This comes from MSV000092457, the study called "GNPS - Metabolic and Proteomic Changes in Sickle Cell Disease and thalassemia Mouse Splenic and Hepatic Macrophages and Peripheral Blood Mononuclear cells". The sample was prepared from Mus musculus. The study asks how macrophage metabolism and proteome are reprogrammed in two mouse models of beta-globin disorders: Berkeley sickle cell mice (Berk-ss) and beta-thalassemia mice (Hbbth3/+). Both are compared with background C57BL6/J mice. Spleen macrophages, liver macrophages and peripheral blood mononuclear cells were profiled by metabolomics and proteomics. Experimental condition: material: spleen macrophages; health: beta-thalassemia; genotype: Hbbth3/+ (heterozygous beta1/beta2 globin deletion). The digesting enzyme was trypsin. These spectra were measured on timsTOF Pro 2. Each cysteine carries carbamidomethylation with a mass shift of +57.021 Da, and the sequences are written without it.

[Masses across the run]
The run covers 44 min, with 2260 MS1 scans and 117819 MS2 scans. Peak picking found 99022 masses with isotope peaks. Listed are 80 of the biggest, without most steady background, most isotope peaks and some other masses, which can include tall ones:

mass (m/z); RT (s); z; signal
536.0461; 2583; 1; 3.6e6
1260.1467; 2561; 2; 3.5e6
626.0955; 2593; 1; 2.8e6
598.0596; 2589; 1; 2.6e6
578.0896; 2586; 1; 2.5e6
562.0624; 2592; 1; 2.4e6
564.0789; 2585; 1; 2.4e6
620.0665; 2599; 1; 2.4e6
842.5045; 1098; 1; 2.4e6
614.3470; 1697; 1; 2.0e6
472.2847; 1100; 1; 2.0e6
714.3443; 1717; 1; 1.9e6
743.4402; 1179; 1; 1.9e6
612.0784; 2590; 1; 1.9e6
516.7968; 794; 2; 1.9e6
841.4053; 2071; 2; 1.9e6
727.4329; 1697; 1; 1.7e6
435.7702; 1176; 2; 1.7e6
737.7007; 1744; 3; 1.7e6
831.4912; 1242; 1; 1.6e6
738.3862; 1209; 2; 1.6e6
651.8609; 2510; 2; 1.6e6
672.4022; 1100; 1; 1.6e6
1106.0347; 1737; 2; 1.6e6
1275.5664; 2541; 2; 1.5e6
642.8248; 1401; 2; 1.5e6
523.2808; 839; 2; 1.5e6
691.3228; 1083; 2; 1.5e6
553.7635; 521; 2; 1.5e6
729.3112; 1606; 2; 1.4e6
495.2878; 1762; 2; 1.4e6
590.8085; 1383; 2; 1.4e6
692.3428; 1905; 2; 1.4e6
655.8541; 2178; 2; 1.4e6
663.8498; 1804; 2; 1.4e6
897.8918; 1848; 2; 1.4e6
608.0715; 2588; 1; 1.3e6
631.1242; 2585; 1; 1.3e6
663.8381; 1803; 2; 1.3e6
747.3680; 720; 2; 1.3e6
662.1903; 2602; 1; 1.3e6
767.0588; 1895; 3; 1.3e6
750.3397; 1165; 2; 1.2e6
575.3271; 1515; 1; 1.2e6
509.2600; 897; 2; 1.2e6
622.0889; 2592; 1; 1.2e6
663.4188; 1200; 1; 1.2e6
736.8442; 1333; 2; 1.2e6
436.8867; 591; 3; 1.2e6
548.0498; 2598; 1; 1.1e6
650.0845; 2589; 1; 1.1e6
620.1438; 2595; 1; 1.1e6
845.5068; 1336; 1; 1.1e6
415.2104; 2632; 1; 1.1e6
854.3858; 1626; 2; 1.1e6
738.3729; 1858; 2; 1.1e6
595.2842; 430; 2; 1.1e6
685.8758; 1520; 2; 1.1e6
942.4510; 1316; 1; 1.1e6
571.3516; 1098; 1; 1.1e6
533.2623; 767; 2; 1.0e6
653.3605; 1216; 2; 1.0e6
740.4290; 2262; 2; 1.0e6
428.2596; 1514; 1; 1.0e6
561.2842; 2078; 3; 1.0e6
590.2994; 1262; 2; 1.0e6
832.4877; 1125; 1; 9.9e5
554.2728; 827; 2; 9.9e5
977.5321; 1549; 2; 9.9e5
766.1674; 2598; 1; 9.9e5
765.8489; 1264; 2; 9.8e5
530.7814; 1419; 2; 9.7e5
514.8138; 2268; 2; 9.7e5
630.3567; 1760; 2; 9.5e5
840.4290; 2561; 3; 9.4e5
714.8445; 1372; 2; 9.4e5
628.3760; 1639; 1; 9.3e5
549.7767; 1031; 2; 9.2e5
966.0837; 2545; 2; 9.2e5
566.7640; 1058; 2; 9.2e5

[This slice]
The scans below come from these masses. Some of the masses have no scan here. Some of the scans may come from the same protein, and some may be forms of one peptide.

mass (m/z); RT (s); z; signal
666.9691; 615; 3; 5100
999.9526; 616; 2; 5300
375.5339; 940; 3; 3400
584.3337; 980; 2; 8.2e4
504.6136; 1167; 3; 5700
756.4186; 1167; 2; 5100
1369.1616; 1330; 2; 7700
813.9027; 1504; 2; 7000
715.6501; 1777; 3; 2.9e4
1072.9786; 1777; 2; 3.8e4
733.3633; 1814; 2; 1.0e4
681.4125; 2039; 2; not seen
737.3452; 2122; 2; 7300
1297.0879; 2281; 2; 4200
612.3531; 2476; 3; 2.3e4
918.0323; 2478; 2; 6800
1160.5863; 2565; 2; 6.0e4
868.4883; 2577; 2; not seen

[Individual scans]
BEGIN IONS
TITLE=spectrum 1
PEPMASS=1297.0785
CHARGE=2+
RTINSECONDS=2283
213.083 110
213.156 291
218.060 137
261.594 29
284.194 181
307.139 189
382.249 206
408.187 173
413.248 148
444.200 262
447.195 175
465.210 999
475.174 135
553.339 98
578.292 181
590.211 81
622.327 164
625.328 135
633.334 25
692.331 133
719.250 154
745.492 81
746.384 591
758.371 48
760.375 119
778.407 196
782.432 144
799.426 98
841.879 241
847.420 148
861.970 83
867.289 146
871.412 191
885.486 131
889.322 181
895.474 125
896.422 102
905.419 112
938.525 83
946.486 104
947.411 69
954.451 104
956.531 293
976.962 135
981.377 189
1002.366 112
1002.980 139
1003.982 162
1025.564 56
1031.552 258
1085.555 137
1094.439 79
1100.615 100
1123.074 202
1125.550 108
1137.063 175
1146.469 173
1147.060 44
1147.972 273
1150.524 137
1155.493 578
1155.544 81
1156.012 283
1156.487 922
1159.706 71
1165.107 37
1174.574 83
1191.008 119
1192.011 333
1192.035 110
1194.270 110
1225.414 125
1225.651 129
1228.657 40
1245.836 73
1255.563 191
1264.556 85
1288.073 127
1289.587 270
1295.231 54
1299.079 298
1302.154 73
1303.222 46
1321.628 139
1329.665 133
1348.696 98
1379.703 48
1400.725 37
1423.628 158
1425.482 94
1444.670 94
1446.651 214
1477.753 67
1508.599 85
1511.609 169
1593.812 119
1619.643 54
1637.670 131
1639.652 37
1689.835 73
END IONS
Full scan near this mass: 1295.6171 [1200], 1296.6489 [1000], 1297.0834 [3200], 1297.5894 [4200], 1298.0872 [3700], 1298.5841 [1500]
Likeliest peptide: VLAPDFDDEFDDEEPLPAIGTCK
Match probability: 99%
Source protein: Formin-binding protein 1 (Fnbp1, Q80TY0)
Fragment assignments:
* 213.156 = b2
* 284.194 = b3
* 307.139 = y2
* 408.187 = y3
* 447.195 = y4-H2O
* 465.210 = y4
* 578.292 = y5
* 590.211 = int(PDFDD)
* 625.328 = b6-H2O
* 719.250 = int(PDFDDE)
* 746.384 = y7
* 758.371 = b7
* 938.525 = y9-H2O
* 956.531 = y9
* 1085.555 = y10
* 1146.469 = y20-H2O²⁺
* 1155.493 = y20²⁺
* 1191.008 = y21²⁺
* 1264.556 = b11
* 1288.073 = precursor-H2O²⁺
* 1444.670 = y13
* 1508.599 = b13
* 1619.643 = b14-H2O
* 1637.670 = b14

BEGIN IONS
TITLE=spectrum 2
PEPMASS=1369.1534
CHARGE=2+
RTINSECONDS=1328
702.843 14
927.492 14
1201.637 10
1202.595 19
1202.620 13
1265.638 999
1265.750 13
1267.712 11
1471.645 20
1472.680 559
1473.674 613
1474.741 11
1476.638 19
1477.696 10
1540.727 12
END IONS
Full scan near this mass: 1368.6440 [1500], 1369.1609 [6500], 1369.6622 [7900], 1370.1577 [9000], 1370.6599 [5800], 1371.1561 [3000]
Likeliest peptide: no reliable match

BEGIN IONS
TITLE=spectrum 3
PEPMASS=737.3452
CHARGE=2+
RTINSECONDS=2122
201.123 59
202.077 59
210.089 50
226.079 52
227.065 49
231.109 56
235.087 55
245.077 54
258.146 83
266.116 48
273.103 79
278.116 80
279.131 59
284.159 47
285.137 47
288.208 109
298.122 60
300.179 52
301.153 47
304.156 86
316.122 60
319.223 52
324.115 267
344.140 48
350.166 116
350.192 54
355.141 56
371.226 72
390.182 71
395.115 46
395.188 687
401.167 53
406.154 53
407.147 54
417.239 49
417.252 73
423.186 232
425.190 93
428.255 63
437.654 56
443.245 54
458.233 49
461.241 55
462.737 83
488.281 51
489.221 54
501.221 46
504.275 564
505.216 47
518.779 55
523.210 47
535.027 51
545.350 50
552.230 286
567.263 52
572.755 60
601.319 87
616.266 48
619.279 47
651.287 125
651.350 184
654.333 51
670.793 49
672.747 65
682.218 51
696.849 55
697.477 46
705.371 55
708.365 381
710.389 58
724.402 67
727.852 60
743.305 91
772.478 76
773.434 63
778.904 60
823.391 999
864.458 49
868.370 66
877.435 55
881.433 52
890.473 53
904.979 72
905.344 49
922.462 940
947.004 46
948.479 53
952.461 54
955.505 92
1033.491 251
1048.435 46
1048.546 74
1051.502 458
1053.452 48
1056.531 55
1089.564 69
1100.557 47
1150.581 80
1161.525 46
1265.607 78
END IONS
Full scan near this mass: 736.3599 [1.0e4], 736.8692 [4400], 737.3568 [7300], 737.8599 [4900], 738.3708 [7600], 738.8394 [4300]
Likeliest peptide: [Gln->pyro-Glu]-QPDVEVDGFSELR
Match probability: 99%
Source protein: a variant or close relative of Poly [ADP-ribose] polymerase 1 (Parp1, P11103)
Fragment assignments:
* 288.208 = y2
* 324.115 = b3
* 401.167 = int(EVDG)
* 406.154 = b4-NH3
* 417.252 = y3
* 423.186 = b4
* 504.275 = y4
* 552.230 = b5
* 651.287 = b6
* 651.350 = y5
* 708.365 = y6
* 823.391 = y7
* 922.462 = y8
* 1033.491 = y9-H2O
* 1051.502 = y9
* 1150.581 = y10
* 1265.607 = y11

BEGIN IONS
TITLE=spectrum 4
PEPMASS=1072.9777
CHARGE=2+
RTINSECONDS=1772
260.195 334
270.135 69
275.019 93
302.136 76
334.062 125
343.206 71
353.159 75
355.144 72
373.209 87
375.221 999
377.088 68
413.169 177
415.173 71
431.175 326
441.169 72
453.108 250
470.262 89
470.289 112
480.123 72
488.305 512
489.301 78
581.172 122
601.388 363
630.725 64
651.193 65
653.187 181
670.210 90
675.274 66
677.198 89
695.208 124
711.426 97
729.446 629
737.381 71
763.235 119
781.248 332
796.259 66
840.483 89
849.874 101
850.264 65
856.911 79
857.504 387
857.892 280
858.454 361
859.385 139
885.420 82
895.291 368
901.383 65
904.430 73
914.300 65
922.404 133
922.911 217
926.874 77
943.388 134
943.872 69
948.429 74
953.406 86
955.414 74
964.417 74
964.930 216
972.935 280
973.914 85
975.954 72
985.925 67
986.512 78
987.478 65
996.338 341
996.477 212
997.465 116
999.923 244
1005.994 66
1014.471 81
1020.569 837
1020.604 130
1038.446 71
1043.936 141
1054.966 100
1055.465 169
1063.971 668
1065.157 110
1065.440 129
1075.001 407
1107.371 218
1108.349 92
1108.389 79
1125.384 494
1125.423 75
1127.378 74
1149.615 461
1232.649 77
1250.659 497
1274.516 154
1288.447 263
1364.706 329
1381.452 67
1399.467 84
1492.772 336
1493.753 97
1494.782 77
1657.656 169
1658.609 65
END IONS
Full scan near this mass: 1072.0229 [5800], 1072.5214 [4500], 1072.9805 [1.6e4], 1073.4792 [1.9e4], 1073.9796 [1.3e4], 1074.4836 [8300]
Likeliest peptide: CEM[Oxidation]EAQNQEYNMLLDIK
Match probability: 55%
Not ruled out: CEMEAQNQEYNM[Oxidation]LLDIK, probability 35%
Source protein: Keratin, type I cytoskeletal 15 (Krt15, Q61414) (or a close relative), a common contaminant
Fragment assignments (best match):
* 260.195 = y2
* 375.221 = y3
* 470.289 = y4-H2O
* 488.305 = y4
* 601.388 = y5

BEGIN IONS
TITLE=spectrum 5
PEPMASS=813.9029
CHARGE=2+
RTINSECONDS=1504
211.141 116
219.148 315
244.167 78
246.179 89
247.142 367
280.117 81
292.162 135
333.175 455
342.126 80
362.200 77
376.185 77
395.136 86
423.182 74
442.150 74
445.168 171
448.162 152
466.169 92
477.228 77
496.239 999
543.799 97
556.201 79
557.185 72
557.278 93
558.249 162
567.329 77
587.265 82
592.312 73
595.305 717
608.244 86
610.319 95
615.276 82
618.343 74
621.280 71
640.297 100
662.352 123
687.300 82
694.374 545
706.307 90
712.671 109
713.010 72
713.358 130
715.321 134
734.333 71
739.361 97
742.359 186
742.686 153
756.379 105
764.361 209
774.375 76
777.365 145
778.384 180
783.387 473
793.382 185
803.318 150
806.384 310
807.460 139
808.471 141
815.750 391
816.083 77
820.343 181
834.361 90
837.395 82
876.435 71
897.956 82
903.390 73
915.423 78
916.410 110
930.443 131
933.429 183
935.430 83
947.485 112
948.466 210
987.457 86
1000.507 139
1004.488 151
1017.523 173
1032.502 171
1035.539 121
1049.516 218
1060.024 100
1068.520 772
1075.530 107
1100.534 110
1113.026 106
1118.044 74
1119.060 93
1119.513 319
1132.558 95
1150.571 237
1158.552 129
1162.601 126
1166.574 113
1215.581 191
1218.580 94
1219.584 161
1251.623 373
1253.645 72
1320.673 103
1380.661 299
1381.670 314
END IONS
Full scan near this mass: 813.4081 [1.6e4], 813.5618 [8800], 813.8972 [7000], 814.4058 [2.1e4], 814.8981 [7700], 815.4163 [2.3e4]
Likeliest peptide: VFETDNNIVVYKGE
Match probability: 99%
Source protein: 6-pyruvoyl tetrahydrobiopterin synthase (Pts, Q9R1Z7)
Fragment assignments:
* 219.148 = a2
* 247.142 = b2
* 333.175 = y3
* 376.185 = b3
* 445.168 = int(TDNN)
* 477.228 = b4
* 496.239 = y4
* 595.305 = y5
* 694.374 = y6
* 706.307 = b6
* 764.361 = y13²⁺
* 803.318 = b7-NH3
* 807.460 = y7
* 808.471 = y7 iso1
* 820.343 = b7
* 915.423 = b8-H2O
* 916.410 = b8-NH3
* 933.429 = b8
* 1017.523 = y9-H2O
* 1032.502 = b9
* 1035.539 = y9
* 1132.558 = y10-H2O
* 1150.571 = y10
* 1251.623 = y11
* 1380.661 = y12
* 1381.670 = y12 iso1

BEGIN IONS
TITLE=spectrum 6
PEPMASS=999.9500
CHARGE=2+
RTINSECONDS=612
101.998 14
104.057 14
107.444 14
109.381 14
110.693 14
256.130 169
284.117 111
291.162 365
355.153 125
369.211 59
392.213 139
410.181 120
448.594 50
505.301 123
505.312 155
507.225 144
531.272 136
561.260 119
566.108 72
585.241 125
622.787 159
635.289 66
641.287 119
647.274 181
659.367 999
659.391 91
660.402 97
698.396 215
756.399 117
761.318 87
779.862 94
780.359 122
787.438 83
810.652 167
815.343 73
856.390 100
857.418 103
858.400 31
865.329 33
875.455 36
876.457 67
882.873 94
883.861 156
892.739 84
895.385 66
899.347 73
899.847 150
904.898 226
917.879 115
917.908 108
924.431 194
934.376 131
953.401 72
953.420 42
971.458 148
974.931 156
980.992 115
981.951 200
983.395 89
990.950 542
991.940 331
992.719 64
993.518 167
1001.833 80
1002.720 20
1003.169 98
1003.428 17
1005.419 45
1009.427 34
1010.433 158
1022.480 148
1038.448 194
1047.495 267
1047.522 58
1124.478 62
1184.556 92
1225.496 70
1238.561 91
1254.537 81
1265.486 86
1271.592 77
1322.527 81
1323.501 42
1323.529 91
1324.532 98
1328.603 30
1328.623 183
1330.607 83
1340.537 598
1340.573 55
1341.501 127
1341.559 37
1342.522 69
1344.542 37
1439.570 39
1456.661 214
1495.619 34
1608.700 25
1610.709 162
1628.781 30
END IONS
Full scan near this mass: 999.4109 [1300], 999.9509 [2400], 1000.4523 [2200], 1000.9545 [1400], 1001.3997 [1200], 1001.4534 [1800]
Likeliest peptide: GPEASTQGSHGDTDPGLTGSK
Match probability: 99%
Source protein: a variant or close relative of Condensin complex subunit 1 (Ncapd2, Q8K2Z4)
Fragment assignments:
* 256.130 = a3
* 291.162 = y3
* 369.211 = int(PGLT)
* 392.213 = y4
* 410.181 = int(QGSH)
* 505.301 = y5
* 659.367 = y7
* 756.399 = y8-H2O
* 815.343 = b9
* 858.400 = y18²⁺
* 875.455 = y9
* 917.908 = b20-H2O²⁺
* 971.458 = y20²⁺
* 990.950 = precursor-H2O²⁺
* 1009.427 = b11
* 1047.495 = y11
* 1124.478 = b12
* 1184.556 = y12
* 1225.496 = b13
* 1254.537 = y13-NH3
* 1271.592 = y13
* 1322.527 = b14-H2O
* 1323.501 = b14-NH3
* 1323.529 = b14-H2O iso1
* 1324.532 = b14-H2O iso2
* 1328.603 = y14
* 1340.537 = b14
* 1456.661 = y15

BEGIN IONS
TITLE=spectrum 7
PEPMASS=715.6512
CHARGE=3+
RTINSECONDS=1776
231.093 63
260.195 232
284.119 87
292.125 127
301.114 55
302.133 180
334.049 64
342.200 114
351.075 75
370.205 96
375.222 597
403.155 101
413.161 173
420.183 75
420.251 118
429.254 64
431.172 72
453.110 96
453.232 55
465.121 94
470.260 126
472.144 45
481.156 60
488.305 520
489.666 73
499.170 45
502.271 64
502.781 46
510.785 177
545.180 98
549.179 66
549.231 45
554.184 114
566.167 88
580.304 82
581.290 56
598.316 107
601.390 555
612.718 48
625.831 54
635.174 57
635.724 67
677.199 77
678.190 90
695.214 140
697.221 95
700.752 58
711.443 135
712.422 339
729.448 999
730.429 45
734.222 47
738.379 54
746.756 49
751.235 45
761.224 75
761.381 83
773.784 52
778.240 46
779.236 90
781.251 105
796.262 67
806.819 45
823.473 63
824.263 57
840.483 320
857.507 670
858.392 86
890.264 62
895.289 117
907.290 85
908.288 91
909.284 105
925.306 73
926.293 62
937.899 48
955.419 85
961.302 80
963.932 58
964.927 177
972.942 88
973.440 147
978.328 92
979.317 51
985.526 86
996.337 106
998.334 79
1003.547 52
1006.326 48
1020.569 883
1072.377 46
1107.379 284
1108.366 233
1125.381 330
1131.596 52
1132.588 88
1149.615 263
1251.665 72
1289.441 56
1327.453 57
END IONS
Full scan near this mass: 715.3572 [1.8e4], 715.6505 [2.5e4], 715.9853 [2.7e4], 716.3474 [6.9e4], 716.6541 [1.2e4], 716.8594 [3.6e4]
Likeliest peptide: CEM[Oxidation]EAQNQEYNMLLDIK
Match probability: 70%
Not ruled out: CEMEAQNQEYNM[Oxidation]LLDIK, probability 20%
Source protein: Keratin, type I cytoskeletal 15 (Krt15, Q61414) (or a close relative), a common contaminant
Fragment assignments (best match):
* 260.195 = y2
* 375.222 = y3
* 488.305 = y4
* 601.390 = y5

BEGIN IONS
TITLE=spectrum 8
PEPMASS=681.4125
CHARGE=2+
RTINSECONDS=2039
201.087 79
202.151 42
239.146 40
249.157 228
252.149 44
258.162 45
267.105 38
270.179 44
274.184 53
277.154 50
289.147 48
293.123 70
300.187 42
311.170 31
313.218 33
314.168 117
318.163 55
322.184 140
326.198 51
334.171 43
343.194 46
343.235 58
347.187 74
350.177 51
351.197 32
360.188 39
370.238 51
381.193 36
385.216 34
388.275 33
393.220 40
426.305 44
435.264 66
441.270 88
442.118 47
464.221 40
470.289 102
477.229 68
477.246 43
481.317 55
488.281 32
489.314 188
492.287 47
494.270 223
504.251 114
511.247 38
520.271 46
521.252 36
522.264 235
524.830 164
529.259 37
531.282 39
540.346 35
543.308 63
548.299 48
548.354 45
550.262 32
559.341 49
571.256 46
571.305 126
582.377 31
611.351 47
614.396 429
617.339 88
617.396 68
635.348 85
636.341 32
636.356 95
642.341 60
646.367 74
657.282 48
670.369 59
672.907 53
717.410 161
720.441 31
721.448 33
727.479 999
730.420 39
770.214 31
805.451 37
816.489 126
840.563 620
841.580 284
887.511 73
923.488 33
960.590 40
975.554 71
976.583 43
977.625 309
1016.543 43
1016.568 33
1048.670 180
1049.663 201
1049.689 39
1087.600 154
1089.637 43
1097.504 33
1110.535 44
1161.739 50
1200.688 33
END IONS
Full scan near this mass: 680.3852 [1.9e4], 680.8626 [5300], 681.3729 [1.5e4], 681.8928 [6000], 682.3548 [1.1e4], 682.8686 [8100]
Likeliest peptide: EAIAHLLGVALVR
Match probability: 99%
Source protein: Condensin complex subunit 1 (Ncapd2, Q8K2Z4)
Fragment assignments:
* 201.087 = b2
* 270.179 = int(LGV)
* 274.184 = y2
* 314.168 = b3
* 322.184 = int(IAH)
* 393.220 = int(AIAH)
* 488.281 = b10²⁺
* 489.314 = y9²⁺
* 494.270 = a5
* 504.251 = b5-H2O
* 522.264 = b5
* 524.830 = y10²⁺
* 540.346 = y5-NH3
* 614.396 = y6
* 617.339 = b6-H2O
* 635.348 = b6
* 672.907 = precursor-NH3²⁺
* 727.479 = y7
* 730.420 = b7-H2O
* 805.451 = b8
* 840.563 = y8
* 960.590 = y9-NH3
* 975.554 = b10
* 977.625 = y9
* 1161.739 = y11

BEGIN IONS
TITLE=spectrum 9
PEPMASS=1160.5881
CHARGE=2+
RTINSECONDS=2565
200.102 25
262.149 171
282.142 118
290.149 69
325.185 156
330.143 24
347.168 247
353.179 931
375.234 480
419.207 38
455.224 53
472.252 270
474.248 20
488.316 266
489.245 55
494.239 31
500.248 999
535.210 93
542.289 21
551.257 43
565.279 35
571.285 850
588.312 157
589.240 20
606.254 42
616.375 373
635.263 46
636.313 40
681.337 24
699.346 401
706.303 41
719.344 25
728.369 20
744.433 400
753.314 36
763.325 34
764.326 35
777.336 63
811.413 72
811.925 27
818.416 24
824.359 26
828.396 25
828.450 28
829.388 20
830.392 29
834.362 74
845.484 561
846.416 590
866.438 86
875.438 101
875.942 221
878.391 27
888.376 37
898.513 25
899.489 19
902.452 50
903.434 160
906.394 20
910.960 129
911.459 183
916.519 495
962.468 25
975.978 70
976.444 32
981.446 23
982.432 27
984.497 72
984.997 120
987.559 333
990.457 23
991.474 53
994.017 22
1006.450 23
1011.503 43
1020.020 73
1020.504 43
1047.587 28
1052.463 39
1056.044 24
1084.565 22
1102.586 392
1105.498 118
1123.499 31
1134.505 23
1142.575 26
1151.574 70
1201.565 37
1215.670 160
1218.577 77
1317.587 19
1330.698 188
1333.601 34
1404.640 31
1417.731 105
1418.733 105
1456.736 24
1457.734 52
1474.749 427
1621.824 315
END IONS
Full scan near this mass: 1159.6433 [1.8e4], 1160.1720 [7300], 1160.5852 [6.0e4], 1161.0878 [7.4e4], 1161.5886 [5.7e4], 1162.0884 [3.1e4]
Likeliest peptide: AQFPTPGFGSLDVWAITVEER
Match probability: 65%
Not ruled out: AQFPTPFGGSLDVWAITVEER, probability 5%
Fragment assignments (best match):
* 200.102 = b2
* 330.143 = b3-NH3
* 347.168 = b3
* 353.179 = int(PTPG)
* 472.252 = int(WAIT)
* 500.248 = int(PTPGF)
* 681.337 = b7-H2O
* 699.346 = b7
* 811.413 = y14²⁺
* 818.416 = a8
* 828.396 = b8-H2O
* 829.388 = b8-NH3
* 846.416 = b8
* 875.438 = a9
* 903.434 = b9
* 962.468 = a10
* 990.457 = b10
* 1102.586 = y9
* 1151.574 = precursor-H2O²⁺
* 1218.577 = b12
* 1330.698 = y11
* 1417.731 = y12
* 1418.733 = y12 iso1
* 1456.736 = y13-H2O
* 1457.734 = y13-NH3
* 1474.749 = y13
* 1621.824 = y14

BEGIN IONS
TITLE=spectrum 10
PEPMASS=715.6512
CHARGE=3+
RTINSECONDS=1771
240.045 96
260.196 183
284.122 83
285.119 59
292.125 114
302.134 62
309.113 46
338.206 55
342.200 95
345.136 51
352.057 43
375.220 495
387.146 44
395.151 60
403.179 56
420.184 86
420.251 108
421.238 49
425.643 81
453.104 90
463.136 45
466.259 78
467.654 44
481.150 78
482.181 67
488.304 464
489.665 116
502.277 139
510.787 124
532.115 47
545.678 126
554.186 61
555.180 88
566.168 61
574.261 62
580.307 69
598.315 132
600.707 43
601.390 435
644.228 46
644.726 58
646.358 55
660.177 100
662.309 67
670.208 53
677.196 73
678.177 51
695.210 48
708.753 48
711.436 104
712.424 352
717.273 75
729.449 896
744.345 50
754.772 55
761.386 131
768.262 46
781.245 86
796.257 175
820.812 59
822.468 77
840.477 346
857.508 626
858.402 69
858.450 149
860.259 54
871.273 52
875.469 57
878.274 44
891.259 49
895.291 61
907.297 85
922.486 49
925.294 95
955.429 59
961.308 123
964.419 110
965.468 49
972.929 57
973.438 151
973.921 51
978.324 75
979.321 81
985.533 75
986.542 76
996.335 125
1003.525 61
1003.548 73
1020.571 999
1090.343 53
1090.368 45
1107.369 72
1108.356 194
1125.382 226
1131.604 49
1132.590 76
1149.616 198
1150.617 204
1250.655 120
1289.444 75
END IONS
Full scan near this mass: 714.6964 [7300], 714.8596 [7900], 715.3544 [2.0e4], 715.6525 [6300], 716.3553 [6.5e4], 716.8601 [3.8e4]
Likeliest peptide: CEM[Oxidation]EAQNQEYNMLLDIK
Match probability: 55%
Not ruled out: CEMEAQNQEYNM[Oxidation]LLDIK, probability 35%
Source protein: Keratin, type I cytoskeletal 15 (Krt15, Q61414) (or a close relative), a common contaminant
Fragment assignments (best match):
* 260.196 = y2
* 375.220 = y3
* 488.304 = y4
* 566.168 = b4
* 601.390 = y5

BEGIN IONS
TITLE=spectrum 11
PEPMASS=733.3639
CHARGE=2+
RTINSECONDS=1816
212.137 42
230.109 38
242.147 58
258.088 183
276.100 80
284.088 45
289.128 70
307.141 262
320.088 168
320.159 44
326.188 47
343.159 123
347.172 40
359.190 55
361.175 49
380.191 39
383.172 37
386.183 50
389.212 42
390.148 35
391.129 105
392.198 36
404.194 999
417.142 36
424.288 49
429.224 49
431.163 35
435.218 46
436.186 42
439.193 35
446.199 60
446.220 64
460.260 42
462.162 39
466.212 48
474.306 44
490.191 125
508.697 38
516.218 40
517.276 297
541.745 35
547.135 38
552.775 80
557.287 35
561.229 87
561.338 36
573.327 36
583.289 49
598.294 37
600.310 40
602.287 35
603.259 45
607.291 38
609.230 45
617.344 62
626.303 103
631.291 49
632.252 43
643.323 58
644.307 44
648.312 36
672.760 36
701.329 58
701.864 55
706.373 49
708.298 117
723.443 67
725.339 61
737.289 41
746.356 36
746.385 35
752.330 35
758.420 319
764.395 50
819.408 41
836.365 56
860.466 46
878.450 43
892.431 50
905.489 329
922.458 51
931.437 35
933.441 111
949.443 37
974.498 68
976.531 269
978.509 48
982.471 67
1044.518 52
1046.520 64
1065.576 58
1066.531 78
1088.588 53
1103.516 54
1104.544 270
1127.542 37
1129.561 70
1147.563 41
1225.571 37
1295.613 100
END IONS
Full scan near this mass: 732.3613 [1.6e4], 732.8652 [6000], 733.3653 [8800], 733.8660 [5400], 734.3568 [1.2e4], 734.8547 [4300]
Likeliest peptide: VADGM[Oxidation]AFGALLPCK
Match probability: 99%
Source protein: Poly [ADP-ribose] polymerase 1 (Parp1, P11103)
Fragment assignments:
* 242.147 = int(GAL)
* 258.088 = int(PC)
* 276.100 = int(GM[Oxidation]A)
* 307.141 = y2
* 320.088 = int(DGM[Oxidation])
* 343.159 = b4
* 347.172 = int(AFGA)
* 386.183 = y3-H2O
* 391.129 = int(ADGM[Oxidation])
* 404.194 = y3
* 490.191 = b5
* 517.276 = y4
* 561.229 = b6
* 648.312 = y12²⁺
* 708.298 = b7
* 758.420 = y7
* 836.365 = b9
* 905.489 = y8
* 931.437 = b10-H2O
* 949.443 = b10
* 976.531 = y9
* 1044.518 = b11-H2O
* 1295.613 = y12

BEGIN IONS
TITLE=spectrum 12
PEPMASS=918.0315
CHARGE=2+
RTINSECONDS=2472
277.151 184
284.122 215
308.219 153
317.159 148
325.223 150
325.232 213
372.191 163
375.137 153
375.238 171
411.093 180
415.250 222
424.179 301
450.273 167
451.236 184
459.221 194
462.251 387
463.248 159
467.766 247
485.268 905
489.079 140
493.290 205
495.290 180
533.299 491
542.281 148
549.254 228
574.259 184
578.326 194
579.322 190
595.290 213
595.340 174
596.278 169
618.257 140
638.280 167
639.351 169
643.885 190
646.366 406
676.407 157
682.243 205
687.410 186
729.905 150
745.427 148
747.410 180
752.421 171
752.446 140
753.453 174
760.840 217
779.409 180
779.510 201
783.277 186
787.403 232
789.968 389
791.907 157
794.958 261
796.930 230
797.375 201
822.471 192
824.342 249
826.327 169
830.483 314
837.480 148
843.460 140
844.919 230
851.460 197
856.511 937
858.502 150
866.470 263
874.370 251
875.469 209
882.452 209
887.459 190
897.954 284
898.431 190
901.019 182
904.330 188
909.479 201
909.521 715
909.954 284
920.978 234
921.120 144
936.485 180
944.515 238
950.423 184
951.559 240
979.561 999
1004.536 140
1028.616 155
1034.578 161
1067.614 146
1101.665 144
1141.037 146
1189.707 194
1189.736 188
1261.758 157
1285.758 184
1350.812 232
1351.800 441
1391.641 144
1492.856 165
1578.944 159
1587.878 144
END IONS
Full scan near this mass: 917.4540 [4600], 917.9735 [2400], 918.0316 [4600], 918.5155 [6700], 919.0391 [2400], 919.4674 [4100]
Likeliest peptide: KEGGLGPLNIPLLADVTK
Match probability: 99%
Source protein: Peroxiredoxin-2 (Prdx2, Q61171)
Fragment assignments:
* 372.191 = b4
* 462.251 = y4
* 485.268 = b5
* 533.299 = y5
* 595.340 = b12²⁺
* 639.351 = b7
* 646.366 = y6
* 687.410 = b14²⁺
* 752.421 = b8
* 752.446 = y15-NH3²⁺
* 856.511 = y8
* 866.470 = b9
* 909.521 = precursor-NH3²⁺
* 951.559 = a10
* 979.561 = b10
* 1189.707 = b12
* 1285.758 = b13-NH3
* 1350.812 = y13

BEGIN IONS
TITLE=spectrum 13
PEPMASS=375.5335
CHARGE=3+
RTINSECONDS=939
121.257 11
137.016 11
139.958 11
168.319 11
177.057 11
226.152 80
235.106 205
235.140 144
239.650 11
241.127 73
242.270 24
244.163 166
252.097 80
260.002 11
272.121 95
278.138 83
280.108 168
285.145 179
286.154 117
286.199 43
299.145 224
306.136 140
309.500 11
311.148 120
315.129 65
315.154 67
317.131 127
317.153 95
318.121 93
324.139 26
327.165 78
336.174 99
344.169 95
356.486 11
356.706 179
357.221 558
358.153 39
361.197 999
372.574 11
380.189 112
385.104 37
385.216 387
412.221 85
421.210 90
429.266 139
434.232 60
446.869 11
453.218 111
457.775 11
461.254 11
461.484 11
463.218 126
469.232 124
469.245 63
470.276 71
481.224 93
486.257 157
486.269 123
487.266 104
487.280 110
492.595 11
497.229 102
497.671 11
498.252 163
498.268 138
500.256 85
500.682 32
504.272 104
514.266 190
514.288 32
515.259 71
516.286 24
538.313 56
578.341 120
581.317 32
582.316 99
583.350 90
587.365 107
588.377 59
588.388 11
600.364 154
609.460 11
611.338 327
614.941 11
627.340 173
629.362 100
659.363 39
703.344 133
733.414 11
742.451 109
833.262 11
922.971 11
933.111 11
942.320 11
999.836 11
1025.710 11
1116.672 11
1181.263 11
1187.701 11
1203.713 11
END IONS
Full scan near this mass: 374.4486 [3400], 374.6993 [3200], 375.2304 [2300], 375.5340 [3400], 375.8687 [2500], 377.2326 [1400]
Likeliest peptide: REVELHWR
Match probability: 99%
Source protein: MAP kinase-activated protein kinase 2 (Mapkapk2, P49138)
Fragment assignments:
* 286.154 = b2
* 344.169 = y2-NH3
* 357.221 = a3
* 361.197 = y2
* 380.189 = int(ELH)
* 385.216 = b3
* 481.224 = y3-NH3
* 497.229 = b4-NH3
* 498.252 = y3
* 514.266 = b4
* 611.338 = y4
* 627.340 = b5

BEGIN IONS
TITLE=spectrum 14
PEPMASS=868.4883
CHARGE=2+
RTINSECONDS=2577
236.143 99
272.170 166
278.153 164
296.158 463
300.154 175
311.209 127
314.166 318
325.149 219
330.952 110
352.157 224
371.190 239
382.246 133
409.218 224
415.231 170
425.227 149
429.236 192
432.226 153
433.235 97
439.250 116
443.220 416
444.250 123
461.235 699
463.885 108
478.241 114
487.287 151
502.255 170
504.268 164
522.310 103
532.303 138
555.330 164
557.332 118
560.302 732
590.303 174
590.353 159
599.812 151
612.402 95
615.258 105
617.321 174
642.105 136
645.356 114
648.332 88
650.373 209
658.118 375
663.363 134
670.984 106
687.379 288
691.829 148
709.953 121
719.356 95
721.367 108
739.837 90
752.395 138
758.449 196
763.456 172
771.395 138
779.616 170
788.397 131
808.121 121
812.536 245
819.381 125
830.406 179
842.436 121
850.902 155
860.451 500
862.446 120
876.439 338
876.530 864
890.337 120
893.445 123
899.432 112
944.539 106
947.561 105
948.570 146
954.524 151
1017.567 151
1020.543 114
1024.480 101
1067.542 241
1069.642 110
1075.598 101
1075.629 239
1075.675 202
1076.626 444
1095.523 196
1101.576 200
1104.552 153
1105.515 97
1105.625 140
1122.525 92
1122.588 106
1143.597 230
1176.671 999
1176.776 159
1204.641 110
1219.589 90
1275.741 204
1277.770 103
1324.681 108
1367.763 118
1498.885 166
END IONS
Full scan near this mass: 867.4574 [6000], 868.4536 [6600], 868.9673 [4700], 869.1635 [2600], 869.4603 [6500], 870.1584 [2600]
Likeliest peptide: [Formyl]-LATFVTQALIQLYAR
Match probability: 90%
Source protein: Exportin-7 (Xpo7, Q9EPK7)
Fragment assignments:
* 296.158 = b3-H2O
* 314.166 = b3
* 409.218 = y3
* 461.235 = b4
* 522.310 = y4
* 560.302 = b5
* 650.373 = y5
* 763.456 = y6
* 771.395 = b7-H2O
* 842.436 = b8-H2O
* 860.451 = b8
* 876.530 = y7
* 947.561 = y8
* 1075.629 = y9
* 1176.671 = y10
* 1275.741 = y11

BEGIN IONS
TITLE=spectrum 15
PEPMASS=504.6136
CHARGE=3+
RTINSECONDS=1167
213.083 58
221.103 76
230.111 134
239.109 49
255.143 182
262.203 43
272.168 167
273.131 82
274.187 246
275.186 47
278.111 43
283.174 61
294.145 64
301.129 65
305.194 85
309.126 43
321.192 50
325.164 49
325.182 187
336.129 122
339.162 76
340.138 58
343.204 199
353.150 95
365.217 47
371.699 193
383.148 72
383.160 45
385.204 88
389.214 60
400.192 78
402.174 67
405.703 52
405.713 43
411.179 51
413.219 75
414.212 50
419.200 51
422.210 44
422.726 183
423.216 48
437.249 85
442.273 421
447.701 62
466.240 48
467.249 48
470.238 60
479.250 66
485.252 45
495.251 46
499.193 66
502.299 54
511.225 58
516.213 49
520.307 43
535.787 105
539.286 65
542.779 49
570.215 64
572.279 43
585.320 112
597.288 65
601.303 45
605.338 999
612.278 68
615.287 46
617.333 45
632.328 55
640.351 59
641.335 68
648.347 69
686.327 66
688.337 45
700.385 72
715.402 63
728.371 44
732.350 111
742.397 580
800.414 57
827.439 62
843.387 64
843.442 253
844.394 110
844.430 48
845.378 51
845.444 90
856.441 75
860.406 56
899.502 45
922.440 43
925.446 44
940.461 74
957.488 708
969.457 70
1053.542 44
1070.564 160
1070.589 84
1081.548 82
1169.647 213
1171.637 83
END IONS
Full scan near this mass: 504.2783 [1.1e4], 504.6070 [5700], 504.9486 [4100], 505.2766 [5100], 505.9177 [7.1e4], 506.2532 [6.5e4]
Likeliest peptide: LTQVLNTHYVAPR
Match probability: 99%
Source protein: SWI/SNF-related matrix-associated actin-dependent regulator of chromatin subfamily A member 4 (Smarca4, Q3TKT4) (or a close relative)
Fragment assignments:
* 255.143 = y2-NH3
* 272.168 = y2
* 301.129 = int(HY)
* 325.182 = b3-H2O
* 343.204 = y3
* 371.699 = y6²⁺
* 402.174 = int(THY)
* 413.219 = y7-H2O²⁺
* 442.273 = b4
* 466.240 = int(LNTH)
* 470.238 = y8-H2O²⁺
* 479.250 = y8²⁺
* 535.787 = b9²⁺
* 585.320 = b10²⁺
* 605.338 = y5
* 640.351 = y11-H2O²⁺
* 742.397 = y6
* 843.442 = y7
* 940.461 = y8-NH3
* 957.488 = y8
* 1053.542 = b9-NH3
* 1070.564 = b9
* 1169.647 = b10

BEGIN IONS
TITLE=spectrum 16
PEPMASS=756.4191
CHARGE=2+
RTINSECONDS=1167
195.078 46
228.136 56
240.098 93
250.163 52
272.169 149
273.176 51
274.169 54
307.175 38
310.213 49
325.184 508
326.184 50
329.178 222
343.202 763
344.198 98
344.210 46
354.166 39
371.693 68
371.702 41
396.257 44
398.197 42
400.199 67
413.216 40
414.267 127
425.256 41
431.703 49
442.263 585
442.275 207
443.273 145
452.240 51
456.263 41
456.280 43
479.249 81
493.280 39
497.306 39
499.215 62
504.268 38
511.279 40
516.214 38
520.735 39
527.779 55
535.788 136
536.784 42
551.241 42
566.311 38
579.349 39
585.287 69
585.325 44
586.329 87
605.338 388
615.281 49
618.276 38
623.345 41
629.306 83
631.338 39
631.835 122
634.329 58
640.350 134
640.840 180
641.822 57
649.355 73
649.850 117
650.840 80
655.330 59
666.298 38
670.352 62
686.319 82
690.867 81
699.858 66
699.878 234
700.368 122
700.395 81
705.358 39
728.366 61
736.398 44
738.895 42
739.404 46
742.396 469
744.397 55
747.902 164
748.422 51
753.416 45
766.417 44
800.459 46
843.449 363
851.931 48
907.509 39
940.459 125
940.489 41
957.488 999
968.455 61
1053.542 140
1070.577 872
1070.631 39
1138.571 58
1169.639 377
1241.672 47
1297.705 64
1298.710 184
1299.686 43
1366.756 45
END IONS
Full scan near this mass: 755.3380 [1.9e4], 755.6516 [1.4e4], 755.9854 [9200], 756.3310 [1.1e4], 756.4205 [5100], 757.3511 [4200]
Same neutral mass as scan 15, in a different charge state and at about the same time. Recurring here: scan 15's b10²⁺, y2, y5, y6, y6²⁺, y7, y8 and y8²⁺.
Likeliest peptide: LTQVLNTHYVAPR
Match probability: 99%
Source protein: SWI/SNF-related matrix-associated actin-dependent regulator of chromatin subfamily A member 4 (Smarca4, Q3TKT4) (or a close relative)
Fragment assignments:
* 228.136 = int(QV)
* 272.169 = y2
* 325.184 = b3-H2O
* 326.184 = y3-NH3
* 343.202 = b3
* 371.702 = y6²⁺
* 400.199 = int(HYV)
* 413.216 = y7-H2O²⁺
* 425.256 = y4-NH3
* 442.263 = b4
* 442.275 = y4
* 479.249 = y8²⁺
* 535.788 = b9²⁺
* 585.325 = b10²⁺
* 605.338 = y5
* 640.350 = y11-H2O²⁺
* 640.840 = y11-NH3²⁺
* 649.355 = y11²⁺
* 690.867 = y12-H2O²⁺
* 699.878 = y12²⁺
* 742.396 = y6
* 747.902 = precursor-NH3²⁺
* 753.416 = b7-NH3
* 843.449 = y7
* 907.509 = b8
* 940.459 = y8-NH3
* 957.488 = y8
* 1053.542 = b9-NH3
* 1070.577 = b9
* 1169.639 = b10
* 1297.705 = y11

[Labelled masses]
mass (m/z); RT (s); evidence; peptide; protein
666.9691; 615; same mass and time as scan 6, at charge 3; GPEASTQGSHGDTDPGLTGSK; a variant or close relative of Ncapd2
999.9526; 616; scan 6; GPEASTQGSHGDTDPGLTGSK; a variant or close relative of Ncapd2
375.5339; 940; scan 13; REVELHWR; Mapkapk2
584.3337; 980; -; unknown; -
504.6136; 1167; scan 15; LTQVLNTHYVAPR; Smarca4 (or a close relative)
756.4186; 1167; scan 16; LTQVLNTHYVAPR; Smarca4 (or a close relative)
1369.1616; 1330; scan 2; unknown; -
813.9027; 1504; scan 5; VFETDNNIVVYKGE; Pts
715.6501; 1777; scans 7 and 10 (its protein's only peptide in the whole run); CEM[Oxidation]EAQNQEYNMLLDIK (site uncertain); Krt15 (or a close relative), a contaminant (rests on one peptide)
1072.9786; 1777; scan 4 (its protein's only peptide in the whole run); CEM[Oxidation]EAQNQEYNMLLDIK (site uncertain); Krt15 (or a close relative), a contaminant (rests on one peptide)
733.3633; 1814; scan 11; VADGM[Oxidation]AFGALLPCK; Parp1
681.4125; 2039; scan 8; EAIAHLLGVALVR; Ncapd2
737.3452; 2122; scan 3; [Gln->pyro-Glu]-QPDVEVDGFSELR; a variant or close relative of Parp1
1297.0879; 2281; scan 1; VLAPDFDDEFDDEEPLPAIGTCK; Fnbp1
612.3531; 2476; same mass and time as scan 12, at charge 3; KEGGLGPLNIPLLADVTK; Prdx2
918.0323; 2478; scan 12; KEGGLGPLNIPLLADVTK; Prdx2
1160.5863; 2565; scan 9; AQFPTPGFGSLDVWAITVEER (uncertain); -
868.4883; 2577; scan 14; [Formyl]-LATFVTQALIQLYAR; Xpo7

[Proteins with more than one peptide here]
- Scans 3 and 11: 2 peptides of Poly [ADP-ribose] polymerase 1 (Parp1, P11103) or of its close relatives.
- Scans 6 and 8: 2 peptides of Condensin complex subunit 1 (Ncapd2, Q8K2Z4) or of its close relatives.